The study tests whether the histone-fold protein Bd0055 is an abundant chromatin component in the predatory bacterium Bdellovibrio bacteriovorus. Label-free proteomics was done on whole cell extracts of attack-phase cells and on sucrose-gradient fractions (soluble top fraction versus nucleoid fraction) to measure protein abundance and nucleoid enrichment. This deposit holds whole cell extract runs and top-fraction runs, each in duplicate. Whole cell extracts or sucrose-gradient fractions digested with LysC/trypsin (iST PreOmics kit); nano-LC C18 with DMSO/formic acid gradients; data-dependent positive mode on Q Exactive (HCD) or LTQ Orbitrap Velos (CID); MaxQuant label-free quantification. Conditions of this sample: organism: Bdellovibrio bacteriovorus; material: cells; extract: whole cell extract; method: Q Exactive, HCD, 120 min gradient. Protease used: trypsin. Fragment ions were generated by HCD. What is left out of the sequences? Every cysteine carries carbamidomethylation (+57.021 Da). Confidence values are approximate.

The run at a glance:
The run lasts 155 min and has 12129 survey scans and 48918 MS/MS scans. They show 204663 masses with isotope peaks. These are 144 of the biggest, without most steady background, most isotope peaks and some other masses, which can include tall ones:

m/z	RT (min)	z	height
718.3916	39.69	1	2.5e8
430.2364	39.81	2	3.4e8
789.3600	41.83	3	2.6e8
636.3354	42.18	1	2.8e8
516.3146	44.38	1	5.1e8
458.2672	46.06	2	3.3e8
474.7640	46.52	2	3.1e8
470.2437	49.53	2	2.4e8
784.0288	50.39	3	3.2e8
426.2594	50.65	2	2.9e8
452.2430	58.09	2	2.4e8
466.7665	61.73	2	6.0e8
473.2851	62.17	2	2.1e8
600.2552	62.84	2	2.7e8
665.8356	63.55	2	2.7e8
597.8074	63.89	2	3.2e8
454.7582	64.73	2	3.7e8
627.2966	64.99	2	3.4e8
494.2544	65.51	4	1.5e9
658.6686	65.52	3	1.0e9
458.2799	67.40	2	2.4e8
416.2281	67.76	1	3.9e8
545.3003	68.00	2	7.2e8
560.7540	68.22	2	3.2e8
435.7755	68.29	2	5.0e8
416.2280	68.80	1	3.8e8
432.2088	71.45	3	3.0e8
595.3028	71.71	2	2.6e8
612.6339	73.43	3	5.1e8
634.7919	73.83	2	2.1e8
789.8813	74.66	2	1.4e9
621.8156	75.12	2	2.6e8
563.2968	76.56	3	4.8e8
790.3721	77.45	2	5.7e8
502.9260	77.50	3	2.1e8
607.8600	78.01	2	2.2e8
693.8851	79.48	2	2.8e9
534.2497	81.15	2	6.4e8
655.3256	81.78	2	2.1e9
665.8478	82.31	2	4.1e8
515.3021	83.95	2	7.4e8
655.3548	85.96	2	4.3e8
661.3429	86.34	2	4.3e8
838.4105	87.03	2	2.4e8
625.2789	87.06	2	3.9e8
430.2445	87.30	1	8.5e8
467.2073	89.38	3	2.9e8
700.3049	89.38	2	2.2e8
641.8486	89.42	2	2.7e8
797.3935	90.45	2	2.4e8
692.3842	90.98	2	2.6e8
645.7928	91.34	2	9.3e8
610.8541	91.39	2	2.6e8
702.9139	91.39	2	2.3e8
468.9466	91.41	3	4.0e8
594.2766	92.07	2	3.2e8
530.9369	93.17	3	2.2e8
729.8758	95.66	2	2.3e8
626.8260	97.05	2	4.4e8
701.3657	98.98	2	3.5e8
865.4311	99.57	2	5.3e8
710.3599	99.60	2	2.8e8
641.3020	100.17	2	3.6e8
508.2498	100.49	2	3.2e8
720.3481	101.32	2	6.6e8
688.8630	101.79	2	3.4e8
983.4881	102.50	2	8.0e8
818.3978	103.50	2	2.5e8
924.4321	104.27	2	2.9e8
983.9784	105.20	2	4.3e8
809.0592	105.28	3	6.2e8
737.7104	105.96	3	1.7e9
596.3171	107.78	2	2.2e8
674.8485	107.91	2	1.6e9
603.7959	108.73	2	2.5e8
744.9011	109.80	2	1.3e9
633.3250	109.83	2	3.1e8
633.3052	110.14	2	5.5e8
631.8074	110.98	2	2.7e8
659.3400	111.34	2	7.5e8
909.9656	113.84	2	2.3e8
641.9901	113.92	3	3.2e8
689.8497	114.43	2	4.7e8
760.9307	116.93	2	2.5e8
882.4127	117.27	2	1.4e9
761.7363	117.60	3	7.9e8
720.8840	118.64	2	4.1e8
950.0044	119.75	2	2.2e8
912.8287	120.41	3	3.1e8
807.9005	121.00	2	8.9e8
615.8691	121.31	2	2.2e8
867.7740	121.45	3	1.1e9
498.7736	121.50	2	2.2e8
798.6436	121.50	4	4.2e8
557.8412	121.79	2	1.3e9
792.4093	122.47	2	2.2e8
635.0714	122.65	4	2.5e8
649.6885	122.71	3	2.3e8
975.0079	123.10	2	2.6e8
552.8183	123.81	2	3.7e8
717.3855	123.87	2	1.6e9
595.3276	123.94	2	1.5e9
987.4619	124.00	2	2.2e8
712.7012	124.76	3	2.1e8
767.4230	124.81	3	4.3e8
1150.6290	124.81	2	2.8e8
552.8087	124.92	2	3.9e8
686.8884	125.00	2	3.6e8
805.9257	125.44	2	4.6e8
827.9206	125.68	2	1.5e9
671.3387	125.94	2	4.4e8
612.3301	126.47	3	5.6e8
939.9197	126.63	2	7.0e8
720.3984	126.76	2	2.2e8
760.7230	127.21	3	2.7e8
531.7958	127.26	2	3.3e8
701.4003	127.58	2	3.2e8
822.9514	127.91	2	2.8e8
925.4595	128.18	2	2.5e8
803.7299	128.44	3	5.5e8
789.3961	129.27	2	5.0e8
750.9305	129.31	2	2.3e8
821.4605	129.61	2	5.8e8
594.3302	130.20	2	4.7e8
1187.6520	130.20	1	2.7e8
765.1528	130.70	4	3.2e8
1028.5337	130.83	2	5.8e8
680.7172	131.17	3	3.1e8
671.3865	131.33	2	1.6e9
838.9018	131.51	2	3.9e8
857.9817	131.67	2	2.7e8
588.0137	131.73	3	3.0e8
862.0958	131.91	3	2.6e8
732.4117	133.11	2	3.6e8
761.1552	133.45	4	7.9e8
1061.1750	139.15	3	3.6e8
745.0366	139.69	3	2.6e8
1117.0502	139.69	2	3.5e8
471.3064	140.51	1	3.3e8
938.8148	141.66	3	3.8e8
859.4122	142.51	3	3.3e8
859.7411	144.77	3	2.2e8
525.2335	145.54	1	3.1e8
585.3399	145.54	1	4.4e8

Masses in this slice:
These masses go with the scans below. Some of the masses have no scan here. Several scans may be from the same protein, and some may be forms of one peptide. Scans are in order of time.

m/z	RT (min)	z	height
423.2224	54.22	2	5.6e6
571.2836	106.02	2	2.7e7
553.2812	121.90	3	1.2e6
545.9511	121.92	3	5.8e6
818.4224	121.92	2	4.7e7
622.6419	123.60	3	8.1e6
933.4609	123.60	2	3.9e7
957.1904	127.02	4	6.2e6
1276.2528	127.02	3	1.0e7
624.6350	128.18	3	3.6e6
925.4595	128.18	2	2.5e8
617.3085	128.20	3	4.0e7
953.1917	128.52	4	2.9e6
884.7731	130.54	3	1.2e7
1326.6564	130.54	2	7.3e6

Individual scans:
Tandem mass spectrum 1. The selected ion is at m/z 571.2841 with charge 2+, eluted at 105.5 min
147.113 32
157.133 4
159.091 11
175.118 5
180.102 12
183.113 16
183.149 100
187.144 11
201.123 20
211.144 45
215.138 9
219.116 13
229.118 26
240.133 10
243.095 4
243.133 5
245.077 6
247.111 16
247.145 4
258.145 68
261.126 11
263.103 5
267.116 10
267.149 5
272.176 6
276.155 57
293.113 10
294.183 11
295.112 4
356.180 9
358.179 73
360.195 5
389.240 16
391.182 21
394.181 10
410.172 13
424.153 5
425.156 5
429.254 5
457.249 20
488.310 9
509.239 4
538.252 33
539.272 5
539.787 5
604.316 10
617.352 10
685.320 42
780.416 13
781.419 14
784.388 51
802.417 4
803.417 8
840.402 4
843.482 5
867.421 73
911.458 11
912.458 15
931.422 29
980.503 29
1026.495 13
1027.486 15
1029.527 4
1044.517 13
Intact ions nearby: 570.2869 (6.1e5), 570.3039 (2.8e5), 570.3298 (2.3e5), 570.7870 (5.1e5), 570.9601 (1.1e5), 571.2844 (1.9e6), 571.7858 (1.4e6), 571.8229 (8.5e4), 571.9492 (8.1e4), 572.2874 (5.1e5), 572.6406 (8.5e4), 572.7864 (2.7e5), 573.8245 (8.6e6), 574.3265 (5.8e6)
Fragment matches:
y(1) +K	147.11
y(2) +E	276.16
y(3) +D	391.18
y(4) +F	538.25
y(5) +F	685.32
y(6) +V	784.39
y(7) +M[Oxidation]	931.42
b(2) +PL	211.14
b(3) +M[Oxidation]	358.18
b(4) +V	457.25
b(5) +F	604.32
y(2)-H2O	258.15
y(7)-CH4SO	867.42
y(8)-CH4SO	980.50
y(8)-H2O	1026.50
y(8)-NH3	1027.49
b(3)-CH4SO	294.18
b(7)-CH4SO	802.42
a(2)	183.15
a(4)	429.25
int M[Oxidation]V-CO	219.12
int DE	245.08
int M[Oxidation]V	247.11
int VF	247.15
int LM[Oxidation]	261.13
int FD	263.10
int LM[Oxidation]V	360.20
int M[Oxidation]VF	394.18
int FFD	410.17
int VFFD	509.24
Proposed peptides:
1. PLM[Oxidation]VFFDEK (prob. 0.99)
From: EF-hand domain-containing protein (Bd2723, Q6MJP7)

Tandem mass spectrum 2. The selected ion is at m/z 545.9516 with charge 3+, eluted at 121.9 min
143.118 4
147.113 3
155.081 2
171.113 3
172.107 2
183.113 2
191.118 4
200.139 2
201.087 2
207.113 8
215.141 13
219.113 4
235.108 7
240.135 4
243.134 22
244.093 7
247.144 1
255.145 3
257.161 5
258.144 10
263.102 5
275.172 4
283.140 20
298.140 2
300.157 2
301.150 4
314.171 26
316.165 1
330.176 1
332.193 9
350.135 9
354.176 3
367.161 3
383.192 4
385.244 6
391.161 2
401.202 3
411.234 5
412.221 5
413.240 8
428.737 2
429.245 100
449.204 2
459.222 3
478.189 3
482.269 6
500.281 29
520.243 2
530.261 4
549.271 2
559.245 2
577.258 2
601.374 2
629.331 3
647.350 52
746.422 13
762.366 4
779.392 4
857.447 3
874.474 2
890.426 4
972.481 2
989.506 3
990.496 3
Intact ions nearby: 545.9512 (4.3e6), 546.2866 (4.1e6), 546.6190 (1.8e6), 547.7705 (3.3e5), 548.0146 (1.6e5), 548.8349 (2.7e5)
Fragment matches:
y(1) +K	147.11
y(2) +Q	275.17
y(3) +G	332.19
y(4) +P	429.25
y(7) +VFA	746.42
y(8) +Q	874.47
b(2) +LE	243.13
b(3) +A	314.17
b(4) +V	413.24
b(7) +SFD	762.37
b(8) +Q	890.43
b(9) +V	989.51
y(2)-H2O	257.16
y(2)-NH3	258.14
y(4)-H2O	411.23
y(4)-NH3	412.22
y(8)-NH3	857.45
b(6)-H2O	629.33
a(2)	215.14
a(4)	385.24
int AV-CO	143.12
int PG	155.08
int AV	171.11
int FA-CO	191.12
int EA	201.09
int SF-CO	207.11
int FA	219.11
int SF	235.11
int DQ	244.09
int VF	247.14
int FD	263.10
int PGQ	283.14
int EAV	300.16
int FAP	316.17
int SFD	350.14
int APGQ	354.18
int FDQ	391.16
int VSFD	449.20
Proposed peptides:
1. LEAVSFDQVFAPGQK (prob. 0.99)
From: EF-hand domain-containing protein (Bd2723, Q6MJP7)

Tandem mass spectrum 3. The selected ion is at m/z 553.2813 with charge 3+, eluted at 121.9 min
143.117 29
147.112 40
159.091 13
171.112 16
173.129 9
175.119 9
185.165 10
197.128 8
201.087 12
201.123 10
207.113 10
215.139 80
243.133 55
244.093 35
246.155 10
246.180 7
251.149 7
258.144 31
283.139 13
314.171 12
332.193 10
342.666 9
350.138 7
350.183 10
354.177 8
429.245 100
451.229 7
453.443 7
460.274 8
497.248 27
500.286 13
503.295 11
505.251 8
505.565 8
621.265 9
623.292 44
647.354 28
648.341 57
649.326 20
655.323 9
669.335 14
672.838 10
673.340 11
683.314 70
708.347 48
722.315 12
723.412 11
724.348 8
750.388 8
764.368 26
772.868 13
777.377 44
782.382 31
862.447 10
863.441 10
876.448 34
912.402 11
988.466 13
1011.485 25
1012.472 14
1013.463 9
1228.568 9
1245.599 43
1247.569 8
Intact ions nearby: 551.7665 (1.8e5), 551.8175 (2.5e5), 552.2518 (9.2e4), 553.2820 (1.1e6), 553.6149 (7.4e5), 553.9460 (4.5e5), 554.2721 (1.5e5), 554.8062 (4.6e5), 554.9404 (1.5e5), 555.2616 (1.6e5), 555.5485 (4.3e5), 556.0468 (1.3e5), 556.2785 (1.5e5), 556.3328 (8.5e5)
Compared with scan 2, the neutral mass is about 21.99 Da heavier. The peaks in common include that scan's b(2), b(3), y(1), y(3) and y(4). Shifted by that mass: that scan's b(8) to 912.40, b(9) to 1011.49.
Fragment matches:
y(1) +K	147.11
y(3) +GQ	332.19
y(4) +P	429.25
y(5) +A	500.29
y(6) +F	647.35
y(11)	1245.60
y(11)^2+	623.29
y(12)^2+ +V	672.84
y(13)^2+ +A	708.35
y(14)^2+ +E	772.87
b(2) +LE	243.13
b(3) +A	314.17
b(8)	912.40
b(9) +V	1011.49
y(2)-NH3	258.14
y(9)-H2O^2+	497.25
y(11)-NH3	1228.57
y(14)-NH3^2+	764.37
a(2)	215.14
int AV-CO	143.12
int AV	171.11
int EA	201.09
int PGQ	283.14
int APGQ	354.18
y(12)^2+ 13C	673.34
Proposed peptides:
1. LEAVSFDQVFAPGQK + a sodium ion in place of a proton (+21.982 Da) (site open) (prob. 0.90)
From: EF-hand domain-containing protein (Bd2723, Q6MJP7)

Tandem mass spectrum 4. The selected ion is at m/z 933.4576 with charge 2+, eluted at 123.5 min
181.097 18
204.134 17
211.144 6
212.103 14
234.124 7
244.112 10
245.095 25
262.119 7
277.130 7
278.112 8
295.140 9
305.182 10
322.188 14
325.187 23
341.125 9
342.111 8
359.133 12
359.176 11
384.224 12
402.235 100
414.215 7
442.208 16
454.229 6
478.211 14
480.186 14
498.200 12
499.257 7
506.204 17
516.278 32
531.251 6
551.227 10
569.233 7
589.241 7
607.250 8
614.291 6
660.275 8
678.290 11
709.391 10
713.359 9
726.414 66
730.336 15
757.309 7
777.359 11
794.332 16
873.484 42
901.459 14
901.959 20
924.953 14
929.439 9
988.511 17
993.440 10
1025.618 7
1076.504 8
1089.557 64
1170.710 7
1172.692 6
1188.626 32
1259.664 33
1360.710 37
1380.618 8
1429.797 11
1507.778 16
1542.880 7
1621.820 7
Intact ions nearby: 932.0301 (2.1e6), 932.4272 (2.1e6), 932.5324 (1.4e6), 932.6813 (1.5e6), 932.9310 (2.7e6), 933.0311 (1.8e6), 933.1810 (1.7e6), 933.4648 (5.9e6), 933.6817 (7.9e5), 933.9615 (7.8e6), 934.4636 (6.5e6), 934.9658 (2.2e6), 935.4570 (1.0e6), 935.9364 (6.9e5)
Fragment matches:
y(2) +GK	204.13
y(3) +T	305.18
y(4) +P	402.24
y(5) +N	516.28
y(7) +PL	726.41
y(8) +F	873.48
y(9) +D	988.51
y(10) +T	1089.56
y(11) +V	1188.63
y(12) +A	1259.66
y(13) +T	1360.71
y(14) +F	1507.78
y(15) +N	1621.82
b(2) +M[Oxidation]P	245.10
b(4) +NF	506.20
b(5) +T	607.25
b(6) +A	678.29
b(7) +V	777.36
b(9) +TD	993.44
y(4)-H2O	384.22
y(7)-NH3	709.39
b(2)-CH4SO	181.10
b(3)-CH4SO	295.14
b(3)-H2O	341.13
b(3)-NH3	342.11
b(4)-CH4SO	442.21
b(5)-H2O	589.24
b(6)-CH4SO	614.29
b(6)-H2O	660.28
b(7)-CH4SO	713.36
b(9)-CH4SO	929.44
b(10)-CH4SO	1076.50
a(4)	478.21
parent-CH4SO^2+	901.46
parent-NH3^2+	924.95
int PL	211.14
int PN	212.10
int NF-CO	234.12
int NF	262.12
int PLN	325.19
parent-CH4SO^2+ 13C	901.96
Proposed peptides:
1. M[Oxidation]PNFTAVTDFPLNPTGK (prob. 0.99)
From: EF-hand domain-containing protein (Bd2723, Q6MJP7)

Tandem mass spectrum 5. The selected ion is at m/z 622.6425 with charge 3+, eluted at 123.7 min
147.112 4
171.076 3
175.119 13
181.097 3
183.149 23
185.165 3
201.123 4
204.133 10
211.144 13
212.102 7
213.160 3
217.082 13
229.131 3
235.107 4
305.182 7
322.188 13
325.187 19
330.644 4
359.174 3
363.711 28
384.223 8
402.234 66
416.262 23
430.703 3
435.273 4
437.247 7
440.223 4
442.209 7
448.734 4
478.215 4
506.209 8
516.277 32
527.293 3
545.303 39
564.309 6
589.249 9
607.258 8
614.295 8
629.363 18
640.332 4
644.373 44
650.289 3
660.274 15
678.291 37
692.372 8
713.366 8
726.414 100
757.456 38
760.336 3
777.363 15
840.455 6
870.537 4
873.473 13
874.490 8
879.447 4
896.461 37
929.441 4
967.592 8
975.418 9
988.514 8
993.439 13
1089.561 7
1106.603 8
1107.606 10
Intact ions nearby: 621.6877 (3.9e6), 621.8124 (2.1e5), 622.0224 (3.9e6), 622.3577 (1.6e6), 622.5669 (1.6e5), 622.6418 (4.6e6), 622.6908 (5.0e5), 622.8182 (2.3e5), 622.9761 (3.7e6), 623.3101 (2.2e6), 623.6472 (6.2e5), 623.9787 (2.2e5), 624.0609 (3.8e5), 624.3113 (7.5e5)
The same neutral mass as scan 4, at another charge and at about the same time. The peaks in common include scan 4's y(2), y(3), y(4), y(5), y(7), y(8), y(9) and y(10).
Fragment matches:
y(1) +K	147.11
y(2) +G	204.13
y(3) +T	305.18
y(4) +P	402.23
y(5) +N	516.28
y(6) +L	629.36
y(7) +P	726.41
y(7)^2+	363.71
y(8) +F	873.47
y(8)^2+	437.25
y(9) +D	988.51
y(10) +T	1089.56
b(4)	506.21
b(5) +T	607.26
b(6) +A	678.29
b(7) +V	777.36
b(9) +TD	993.44
y(4)-H2O	384.22
b(2)-CH4SO	181.10
b(4)-CH4SO	442.21
b(5)-H2O	589.25
b(6)-CH4SO	614.30
b(6)-H2O	660.27
b(7)-CH4SO	713.37
b(7)-NH3	760.34
b(9)-CH4SO	929.44
b(9)-H2O	975.42
a(4)	478.22
int PL-CO	183.15
int VT	201.12
int PL	211.14
int PN	212.10
int TD	217.08
int PLN	325.19
int PNF	359.17
Proposed peptides:
1. M[Oxidation]PNFTAVTDFPLNPTGK (prob. 0.99)
From: EF-hand domain-containing protein (Bd2723, Q6MJP7)
Another precursor seems to contribute: LAHIEQFGPILVEGLAR, charge 3, m/z 621.69; its peaks: y(1) 175.12, b(3) 322.19, y(4) 416.26, b(4) 435.27, y(5) 545.30, y(6) 644.37, b(6) 692.37, y(7) 757.46, y(8) 870.54, b(8) 896.46, y(9) 967.59, b(10) 1106.60

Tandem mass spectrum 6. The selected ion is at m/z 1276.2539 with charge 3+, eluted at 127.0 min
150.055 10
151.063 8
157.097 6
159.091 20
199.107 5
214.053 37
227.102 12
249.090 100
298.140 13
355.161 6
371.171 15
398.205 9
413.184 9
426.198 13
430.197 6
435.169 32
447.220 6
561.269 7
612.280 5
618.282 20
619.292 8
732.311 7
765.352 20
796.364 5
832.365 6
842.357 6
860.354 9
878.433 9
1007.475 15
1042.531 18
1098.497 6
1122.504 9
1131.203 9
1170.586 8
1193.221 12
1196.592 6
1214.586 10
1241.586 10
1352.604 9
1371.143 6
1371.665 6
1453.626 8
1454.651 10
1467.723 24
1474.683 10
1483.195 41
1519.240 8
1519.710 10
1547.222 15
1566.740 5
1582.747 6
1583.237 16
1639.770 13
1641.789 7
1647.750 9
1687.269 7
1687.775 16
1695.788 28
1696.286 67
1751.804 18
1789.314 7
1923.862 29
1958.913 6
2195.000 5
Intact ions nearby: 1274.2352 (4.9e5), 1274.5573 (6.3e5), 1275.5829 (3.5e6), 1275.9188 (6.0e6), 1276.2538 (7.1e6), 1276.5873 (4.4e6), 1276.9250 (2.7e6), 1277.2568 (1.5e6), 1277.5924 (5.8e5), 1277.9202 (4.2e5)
Fragment matches:
y(4)	447.22
y(5) +N	561.27
y(6) +G	618.28
y(7) +F	765.35
y(8) +L	878.43
y(9) +E	1007.48
y(10) +D	1122.50
y(12) +TE	1352.60
y(13) +T	1453.63
y(14) +I	1566.74
y(16) +GQ	1751.80
y(18) +GD	1923.86
y(20) +RN[Deamidated]	2195.00
y(28)^2+	1483.20
y(30)^2+ +GA	1547.22
y(31)^2+ +A	1582.75
y(33)^2+ +PE	1695.79
b(2) +TM[Oxidation]	249.09
b(3) +W	435.17
b(6) +PEA	732.31
b(8) +GA	860.35
b(19)	1958.91
y(4)-NH3	430.20
y(28)-NH3^2+	1474.68
y(33)-NH3^2+	1687.27
b(3)-CH4SO	371.17
b(8)-CH4SO	796.36
b(8)-H2O	842.36
a(8)	832.37
int PE-CO	199.11
int PE	227.10
int PEA	298.14
int PEAG	355.16
int WPE	413.18
int PEAGA	426.20
W immonium	159.09
y(31)^2+ 13C	1583.24
y(33)-NH3^2+ 13C	1687.78
y(33)^2+ 13C	1696.29
Proposed peptides:
1. TM[Oxidation]WPEAGAPGAFIAVDRN[Deamidated]GDGQITTEDELFGNQGDK picked at isotope +2 (prob. 0.90)
From: EF-hand domain-containing protein (Bd2723, Q6MJP7)

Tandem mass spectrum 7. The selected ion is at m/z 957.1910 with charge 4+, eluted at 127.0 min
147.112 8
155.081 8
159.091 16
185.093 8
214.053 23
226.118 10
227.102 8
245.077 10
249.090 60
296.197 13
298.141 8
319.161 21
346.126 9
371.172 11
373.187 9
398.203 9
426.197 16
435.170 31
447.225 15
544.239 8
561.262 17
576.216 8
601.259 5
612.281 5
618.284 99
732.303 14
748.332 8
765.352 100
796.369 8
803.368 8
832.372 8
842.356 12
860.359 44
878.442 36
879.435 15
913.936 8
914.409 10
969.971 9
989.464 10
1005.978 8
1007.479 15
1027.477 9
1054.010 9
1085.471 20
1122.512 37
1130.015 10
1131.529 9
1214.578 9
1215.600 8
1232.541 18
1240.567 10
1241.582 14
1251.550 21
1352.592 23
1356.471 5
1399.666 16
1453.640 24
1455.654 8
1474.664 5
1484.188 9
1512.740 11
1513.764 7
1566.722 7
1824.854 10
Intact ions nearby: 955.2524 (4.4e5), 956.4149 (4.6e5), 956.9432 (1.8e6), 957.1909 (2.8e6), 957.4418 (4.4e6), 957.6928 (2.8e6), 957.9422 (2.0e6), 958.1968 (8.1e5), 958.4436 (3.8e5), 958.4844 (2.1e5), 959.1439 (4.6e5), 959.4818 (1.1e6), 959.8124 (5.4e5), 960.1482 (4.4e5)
Fragment matches:
y(1) +K	147.11
y(3) +GD	319.16
y(4) +Q	447.23
y(5) +N	561.26
y(6) +G	618.28
y(7) +F	765.35
y(8) +L	878.44
y(9) +E	1007.48
y(10) +D	1122.51
y(11) +E	1251.55
y(12) +T	1352.59
y(13) +T	1453.64
y(14) +I	1566.72
y(23)^2+	1240.57
b(2) +TM[Oxidation]	249.09
b(3) +W	435.17
b(6) +PEA	732.30
b(8) +GA	860.36
b(11) +PGA	1085.47
b(12) +F	1232.54
b(22)^2+	1130.02
y(5)-NH3	544.24
y(6)-NH3	601.26
y(7)-NH3	748.33
y(9)-H2O	989.46
y(28)-NH3^2+	1474.66
b(2)-CH4SO	185.09
b(3)-CH4SO	371.17
b(8)-H2O	842.36
int PG	155.08
int GAP	226.12
int PE	227.10
int ED	245.08
int PEA	298.14
int TED	346.13
int PGAF	373.19
int PEAGA	426.20
W immonium	159.09
Proposed peptides:
1. TM[Oxidation]WPEAGAPGAFIAVDRN[Deamidated]GDGQITTEDELFGNQGDK picked at isotope +1 (prob. 0.85)
From: EF-hand domain-containing protein (Bd2723, Q6MJP7)

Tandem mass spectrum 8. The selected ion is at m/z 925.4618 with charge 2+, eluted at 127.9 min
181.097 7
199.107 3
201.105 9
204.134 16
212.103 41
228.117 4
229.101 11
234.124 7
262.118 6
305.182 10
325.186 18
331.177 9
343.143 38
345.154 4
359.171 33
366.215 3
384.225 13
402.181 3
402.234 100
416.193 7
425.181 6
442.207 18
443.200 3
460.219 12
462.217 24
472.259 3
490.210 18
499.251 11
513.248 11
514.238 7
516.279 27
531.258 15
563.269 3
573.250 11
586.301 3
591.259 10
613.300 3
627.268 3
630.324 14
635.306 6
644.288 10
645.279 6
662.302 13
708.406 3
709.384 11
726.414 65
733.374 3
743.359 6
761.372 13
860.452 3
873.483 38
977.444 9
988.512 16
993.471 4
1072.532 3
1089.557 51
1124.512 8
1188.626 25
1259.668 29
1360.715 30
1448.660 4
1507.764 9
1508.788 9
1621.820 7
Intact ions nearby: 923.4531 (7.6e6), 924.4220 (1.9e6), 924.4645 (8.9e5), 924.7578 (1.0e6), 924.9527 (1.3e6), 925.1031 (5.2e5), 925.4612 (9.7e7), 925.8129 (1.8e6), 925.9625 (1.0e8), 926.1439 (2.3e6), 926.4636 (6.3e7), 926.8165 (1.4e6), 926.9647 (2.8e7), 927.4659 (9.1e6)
Against scan 4, this peptide measures about 15.99 Da lighter. Recurring here: that scan's y(8), y(9), y(10), y(11), y(12), y(13), y(14) and y(15). Moved by the same mass: that scan's b(2) to 229.10, b(4) to 490.21, b(5) to 591.26, b(6) to 662.30, b(7) to 761.37.
Fragment matches:
y(2) +GK	204.13
y(3) +T	305.18
y(4) +P	402.23
y(5) +N	516.28
y(7) +PL	726.41
y(8) +F	873.48
y(9) +D	988.51
y(10) +T	1089.56
y(11) +V	1188.63
y(12) +A	1259.67
y(13) +T	1360.72
y(14) +F	1507.76
y(15) +N	1621.82
b(2) +MP	229.10
b(3) +N	343.14
b(4) +F	490.21
b(5) +T	591.26
b(6) +A	662.30
b(7) +V	761.37
b(9) +TD	977.44
b(10) +F	1124.51
y(4)-H2O	384.23
y(5)-NH3	499.25
y(7)-H2O	708.41
y(7)-NH3	709.38
y(10)-NH3	1072.53
y(11)-NH3^2+	586.30
b(5)-H2O	573.25
b(6)-H2O	644.29
b(6)-NH3	645.28
b(7)-H2O	743.36
a(2)	201.11
a(4)	462.22
a(7)	733.37
int PT-H2O	181.10
int PT	199.11
int PN	212.10
int NF-CO	234.12
int NF	262.12
int PLN	325.19
int PNF	359.17
int PNFT	460.22
int PNFTA	531.26
int PNFTAV	630.32
Proposed peptides:
1. MPNFTAVTDFPLNPTGK (prob. 0.99)
From: EF-hand domain-containing protein (Bd2723, Q6MJP7)

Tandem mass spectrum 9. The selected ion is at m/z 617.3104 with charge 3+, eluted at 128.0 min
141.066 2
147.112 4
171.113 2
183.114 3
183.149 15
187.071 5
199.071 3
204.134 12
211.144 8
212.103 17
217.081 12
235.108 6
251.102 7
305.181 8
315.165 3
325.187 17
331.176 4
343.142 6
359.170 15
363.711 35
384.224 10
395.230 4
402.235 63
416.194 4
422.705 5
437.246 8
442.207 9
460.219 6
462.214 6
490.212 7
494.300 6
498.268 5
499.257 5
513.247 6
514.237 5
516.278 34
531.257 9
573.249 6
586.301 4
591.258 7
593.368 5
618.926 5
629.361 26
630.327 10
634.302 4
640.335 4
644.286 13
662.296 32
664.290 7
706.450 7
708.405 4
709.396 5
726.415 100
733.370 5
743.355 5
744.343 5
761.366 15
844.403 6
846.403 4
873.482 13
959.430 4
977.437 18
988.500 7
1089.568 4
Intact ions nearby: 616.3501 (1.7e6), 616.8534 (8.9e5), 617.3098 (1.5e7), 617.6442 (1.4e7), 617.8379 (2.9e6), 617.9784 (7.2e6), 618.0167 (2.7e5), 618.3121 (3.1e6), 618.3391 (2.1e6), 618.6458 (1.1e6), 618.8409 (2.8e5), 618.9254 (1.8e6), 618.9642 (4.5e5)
The same neutral mass as scan 8, at another charge and at about the same time. The peaks in common include that scan's y(2), y(3), y(4), y(5), y(7), y(8), y(9) and y(10).
Fragment matches:
y(1) +K	147.11
y(2) +G	204.13
y(3) +T	305.18
y(4) +P	402.24
y(5) +N	516.28
y(6) +L	629.36
y(7) +P	726.42
y(7)^2+	363.71
y(8) +F	873.48
y(8)^2+	437.25
y(9) +D	988.50
y(10) +T	1089.57
y(12)^2+ +AV	630.33
b(3) +MPN	343.14
b(4) +F	490.21
b(5) +T	591.26
b(6) +A	662.30
b(7) +V	761.37
b(9) +TD	977.44
y(4)-H2O	384.22
y(5)-H2O	498.27
y(5)-NH3	499.26
y(7)-H2O	708.41
y(11)-NH3^2+	586.30
b(5)-H2O	573.25
b(6)-H2O	644.29
b(7)-H2O	743.36
b(7)-NH3	744.34
b(8)-H2O	844.40
b(9)-H2O	959.43
a(4)	462.21
a(6)	634.30
a(7)	733.37
int AV	171.11
int PL-CO	183.15
int TD-H2O	199.07
int PL	211.14
int PN	212.10
int TD	217.08
int PLN	325.19
int PNF	359.17
int PNFT	460.22
int PNFTA	531.26
Proposed peptides:
1. MPNFTAVTDFPLNPTGK (prob. 0.98)
From: EF-hand domain-containing protein (Bd2723, Q6MJP7)

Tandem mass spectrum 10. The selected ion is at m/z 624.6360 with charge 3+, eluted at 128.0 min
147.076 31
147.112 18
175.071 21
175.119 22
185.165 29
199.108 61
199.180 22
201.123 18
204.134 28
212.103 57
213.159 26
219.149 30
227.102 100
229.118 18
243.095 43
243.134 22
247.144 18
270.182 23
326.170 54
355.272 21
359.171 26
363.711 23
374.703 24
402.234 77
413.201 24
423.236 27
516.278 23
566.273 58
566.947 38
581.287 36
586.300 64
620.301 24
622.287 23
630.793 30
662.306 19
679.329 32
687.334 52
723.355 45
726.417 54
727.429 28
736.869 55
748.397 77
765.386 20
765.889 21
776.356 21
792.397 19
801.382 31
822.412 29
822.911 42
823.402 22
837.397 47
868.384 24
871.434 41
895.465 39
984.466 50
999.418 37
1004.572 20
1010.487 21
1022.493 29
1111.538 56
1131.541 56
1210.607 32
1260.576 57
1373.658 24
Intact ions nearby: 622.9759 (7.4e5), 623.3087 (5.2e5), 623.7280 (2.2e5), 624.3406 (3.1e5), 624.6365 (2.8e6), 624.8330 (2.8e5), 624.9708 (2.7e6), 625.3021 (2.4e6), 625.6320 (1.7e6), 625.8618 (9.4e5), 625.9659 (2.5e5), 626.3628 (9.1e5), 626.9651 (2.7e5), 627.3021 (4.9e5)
Relative to scan 9, this peptide measures about 21.98 Da heavier. Recurring here: scan 9's b(6), y(1), y(2), y(4), y(5), y(7) and y(7)^2+. Moved by the same mass: scan 9's b(9) to 999.42, y(9) to 1010.49, y(10) to 1111.54.
Fragment matches:
y(1) +K	147.11
y(2) +G	204.13
y(4) +PT	402.23
y(5) +N	516.28
y(7) +PL	726.42
y(7)^2+	363.71
y(9) +D[Cation:Na]F	1010.49
y(10) +T	1111.54
y(11) +V	1210.61
y(14)^2+ +FTA	765.39
y(15)^2+ +N	822.41
b(6)	662.31
b(9) +VTD[Cation:Na]	999.42
y(14)^2+ 13C	765.89
y(15)^2+ 13C	822.91
Proposed peptides:
1. MPNFTAVTDFPLNPTGK + a sodium ion in place of a proton (+21.982 Da) (site open) (prob. 0.90)
From: EF-hand domain-containing protein (Bd2723, Q6MJP7)

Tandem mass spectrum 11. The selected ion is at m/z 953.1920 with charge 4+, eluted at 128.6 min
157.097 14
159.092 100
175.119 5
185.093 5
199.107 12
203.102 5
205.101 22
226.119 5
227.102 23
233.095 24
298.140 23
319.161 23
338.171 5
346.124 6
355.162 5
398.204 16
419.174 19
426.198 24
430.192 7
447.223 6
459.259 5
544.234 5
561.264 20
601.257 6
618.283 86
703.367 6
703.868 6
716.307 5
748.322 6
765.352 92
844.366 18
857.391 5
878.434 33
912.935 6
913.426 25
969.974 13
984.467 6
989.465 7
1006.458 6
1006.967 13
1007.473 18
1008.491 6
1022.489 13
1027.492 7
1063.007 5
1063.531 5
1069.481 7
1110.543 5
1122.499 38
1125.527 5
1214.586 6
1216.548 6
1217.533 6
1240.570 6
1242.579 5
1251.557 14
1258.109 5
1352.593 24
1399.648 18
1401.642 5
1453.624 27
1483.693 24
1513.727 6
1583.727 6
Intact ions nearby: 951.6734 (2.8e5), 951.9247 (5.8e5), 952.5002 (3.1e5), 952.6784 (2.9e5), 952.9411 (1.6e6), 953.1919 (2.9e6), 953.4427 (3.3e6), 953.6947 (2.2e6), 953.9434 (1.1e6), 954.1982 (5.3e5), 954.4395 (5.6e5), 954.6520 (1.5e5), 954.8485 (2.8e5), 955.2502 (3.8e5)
Fragment matches:
y(3) +GDK	319.16
y(4) +Q	447.22
y(5) +N	561.26
y(6) +G	618.28
y(7) +F	765.35
y(8) +L	878.43
y(9) +E	1007.47
y(10) +D	1122.50
y(11) +E	1251.56
y(12) +T	1352.59
y(13) +T	1453.62
y(23)^2+	1240.57
b(2) +TM	233.10
b(3) +W	419.17
b(6) +PEA	716.31
b(8) +GA	844.37
b(11) +PGA	1069.48
b(12) +F	1216.55
b(27)^2+	1401.64
y(4)-NH3	430.19
y(5)-NH3	544.23
y(6)-NH3	601.26
y(7)-NH3	748.32
y(9)-H2O	989.47
a(2)	205.10
int TT-H2O	185.09
int PE-CO	199.11
int TT	203.10
int GAP	226.12
int PE	227.10
int PEA	298.14
int TED	346.12
int PEAG	355.16
int PEAGA	426.20
W immonium	159.09
Proposed peptides:
1. TMWPEAGAPGAFIAVDRN[Deamidated]GDGQITTEDELFGNQGDK picked at isotope +1 (prob. 0.85)
From: EF-hand domain-containing protein (Bd2723, Q6MJP7)

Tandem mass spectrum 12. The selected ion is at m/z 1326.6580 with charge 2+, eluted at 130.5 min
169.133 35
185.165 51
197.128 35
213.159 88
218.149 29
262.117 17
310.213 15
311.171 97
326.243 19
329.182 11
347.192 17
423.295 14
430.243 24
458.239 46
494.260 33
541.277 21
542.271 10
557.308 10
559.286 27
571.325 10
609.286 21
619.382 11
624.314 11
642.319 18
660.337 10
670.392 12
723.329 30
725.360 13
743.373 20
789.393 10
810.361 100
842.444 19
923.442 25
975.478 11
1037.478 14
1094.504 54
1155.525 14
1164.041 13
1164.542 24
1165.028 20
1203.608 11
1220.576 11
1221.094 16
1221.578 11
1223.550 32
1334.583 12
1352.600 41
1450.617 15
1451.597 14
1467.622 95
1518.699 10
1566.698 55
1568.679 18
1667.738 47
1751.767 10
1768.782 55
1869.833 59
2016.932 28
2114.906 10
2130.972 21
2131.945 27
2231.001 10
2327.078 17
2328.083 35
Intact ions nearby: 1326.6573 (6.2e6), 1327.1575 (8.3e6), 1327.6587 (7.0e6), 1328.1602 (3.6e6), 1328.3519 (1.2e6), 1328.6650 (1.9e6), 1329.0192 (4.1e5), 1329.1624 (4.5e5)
Fragment matches:
y(2) +AK	218.15
y(3) +E	347.19
y(4) +F	494.26
y(5) +D	609.29
y(6) +N	723.33
y(7) +S	810.36
y(8) +I	923.44
y(9) +N	1037.48
y(10) +G	1094.50
y(11) +E	1223.55
y(12) +E	1352.60
y(13) +D	1467.62
y(14) +V	1566.70
y(15) +T	1667.74
y(16) +T	1768.78
y(17) +T	1869.83
y(21)	2327.08
y(21)^2+	1164.04
y(22)^2+ +L	1220.58
b(2) +VI	213.16
b(3) +L	326.24
b(4) +P	423.30
y(3)-H2O	329.18
y(12)-H2O	1334.58
y(16)-NH3	1751.77
y(21)-NH3^2+	1155.53
b(6)-NH3	619.38
a(2)	185.17
int PV-CO	169.13
int PV	197.13
int NF	262.12
int LPV	310.21
int PVN	311.17
int PVNF	458.24
int PVNFT	559.29
int PVNFTT	660.34
y(21)^2+ 13C	1164.54
y(21) 13C	2328.08
Proposed peptides:
1. VILPVNFTTTVDEEGNISNDFEAK (prob. 0.99)
From: EF-hand domain-containing protein (Bd2723, Q6MJP7)

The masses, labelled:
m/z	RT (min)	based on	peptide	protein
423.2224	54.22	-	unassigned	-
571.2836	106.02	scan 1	PLM[Oxidation]VFFDEK	EF-hand domain-containing protein (Q6MJP7)
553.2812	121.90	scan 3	LEAVSFDQVFAPGQK and a sodium ion in place of a proton (+21.982 Da), position not fixed by the fragments	EF-hand domain-containing protein (Q6MJP7)
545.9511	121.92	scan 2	LEAVSFDQVFAPGQK	EF-hand domain-containing protein (Q6MJP7)
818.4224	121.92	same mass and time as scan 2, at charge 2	LEAVSFDQVFAPGQK	EF-hand domain-containing protein (Q6MJP7)
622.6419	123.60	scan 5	M[Oxidation]PNFTAVTDFPLNPTGK	EF-hand domain-containing protein (Q6MJP7)
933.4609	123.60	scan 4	M[Oxidation]PNFTAVTDFPLNPTGK	EF-hand domain-containing protein (Q6MJP7)
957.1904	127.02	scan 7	TM[Oxidation]WPEAGAPGAFIAVDRN[Deamidated]GDGQITTEDELFGNQGDK picked at isotope +1	EF-hand domain-containing protein (Q6MJP7)
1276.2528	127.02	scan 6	TM[Oxidation]WPEAGAPGAFIAVDRN[Deamidated]GDGQITTEDELFGNQGDK picked at isotope +2	EF-hand domain-containing protein (Q6MJP7)
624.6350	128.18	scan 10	MPNFTAVTDFPLNPTGK with a sodium ion in place of a proton (+21.982 Da) (unlocalised)	EF-hand domain-containing protein (Q6MJP7)
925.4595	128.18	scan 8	MPNFTAVTDFPLNPTGK	EF-hand domain-containing protein (Q6MJP7)
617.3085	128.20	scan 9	MPNFTAVTDFPLNPTGK	EF-hand domain-containing protein (Q6MJP7)
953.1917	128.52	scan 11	TMWPEAGAPGAFIAVDRN[Deamidated]GDGQITTEDELFGNQGDK picked at isotope +1	EF-hand domain-containing protein (Q6MJP7)
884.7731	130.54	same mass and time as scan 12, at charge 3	VILPVNFTTTVDEEGNISNDFEAK	EF-hand domain-containing protein (Q6MJP7)
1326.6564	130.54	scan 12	VILPVNFTTTVDEEGNISNDFEAK	EF-hand domain-containing protein (Q6MJP7)

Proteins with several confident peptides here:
- Scans 1, 2, 3, 4, 5, 6, 7, 8, 9, 10, 11 and 12: 5 peptides of EF-hand domain-containing protein (Bd2723, Q6MJP7). These scans cover residues 136-174 and 220-281 of its 384 residues.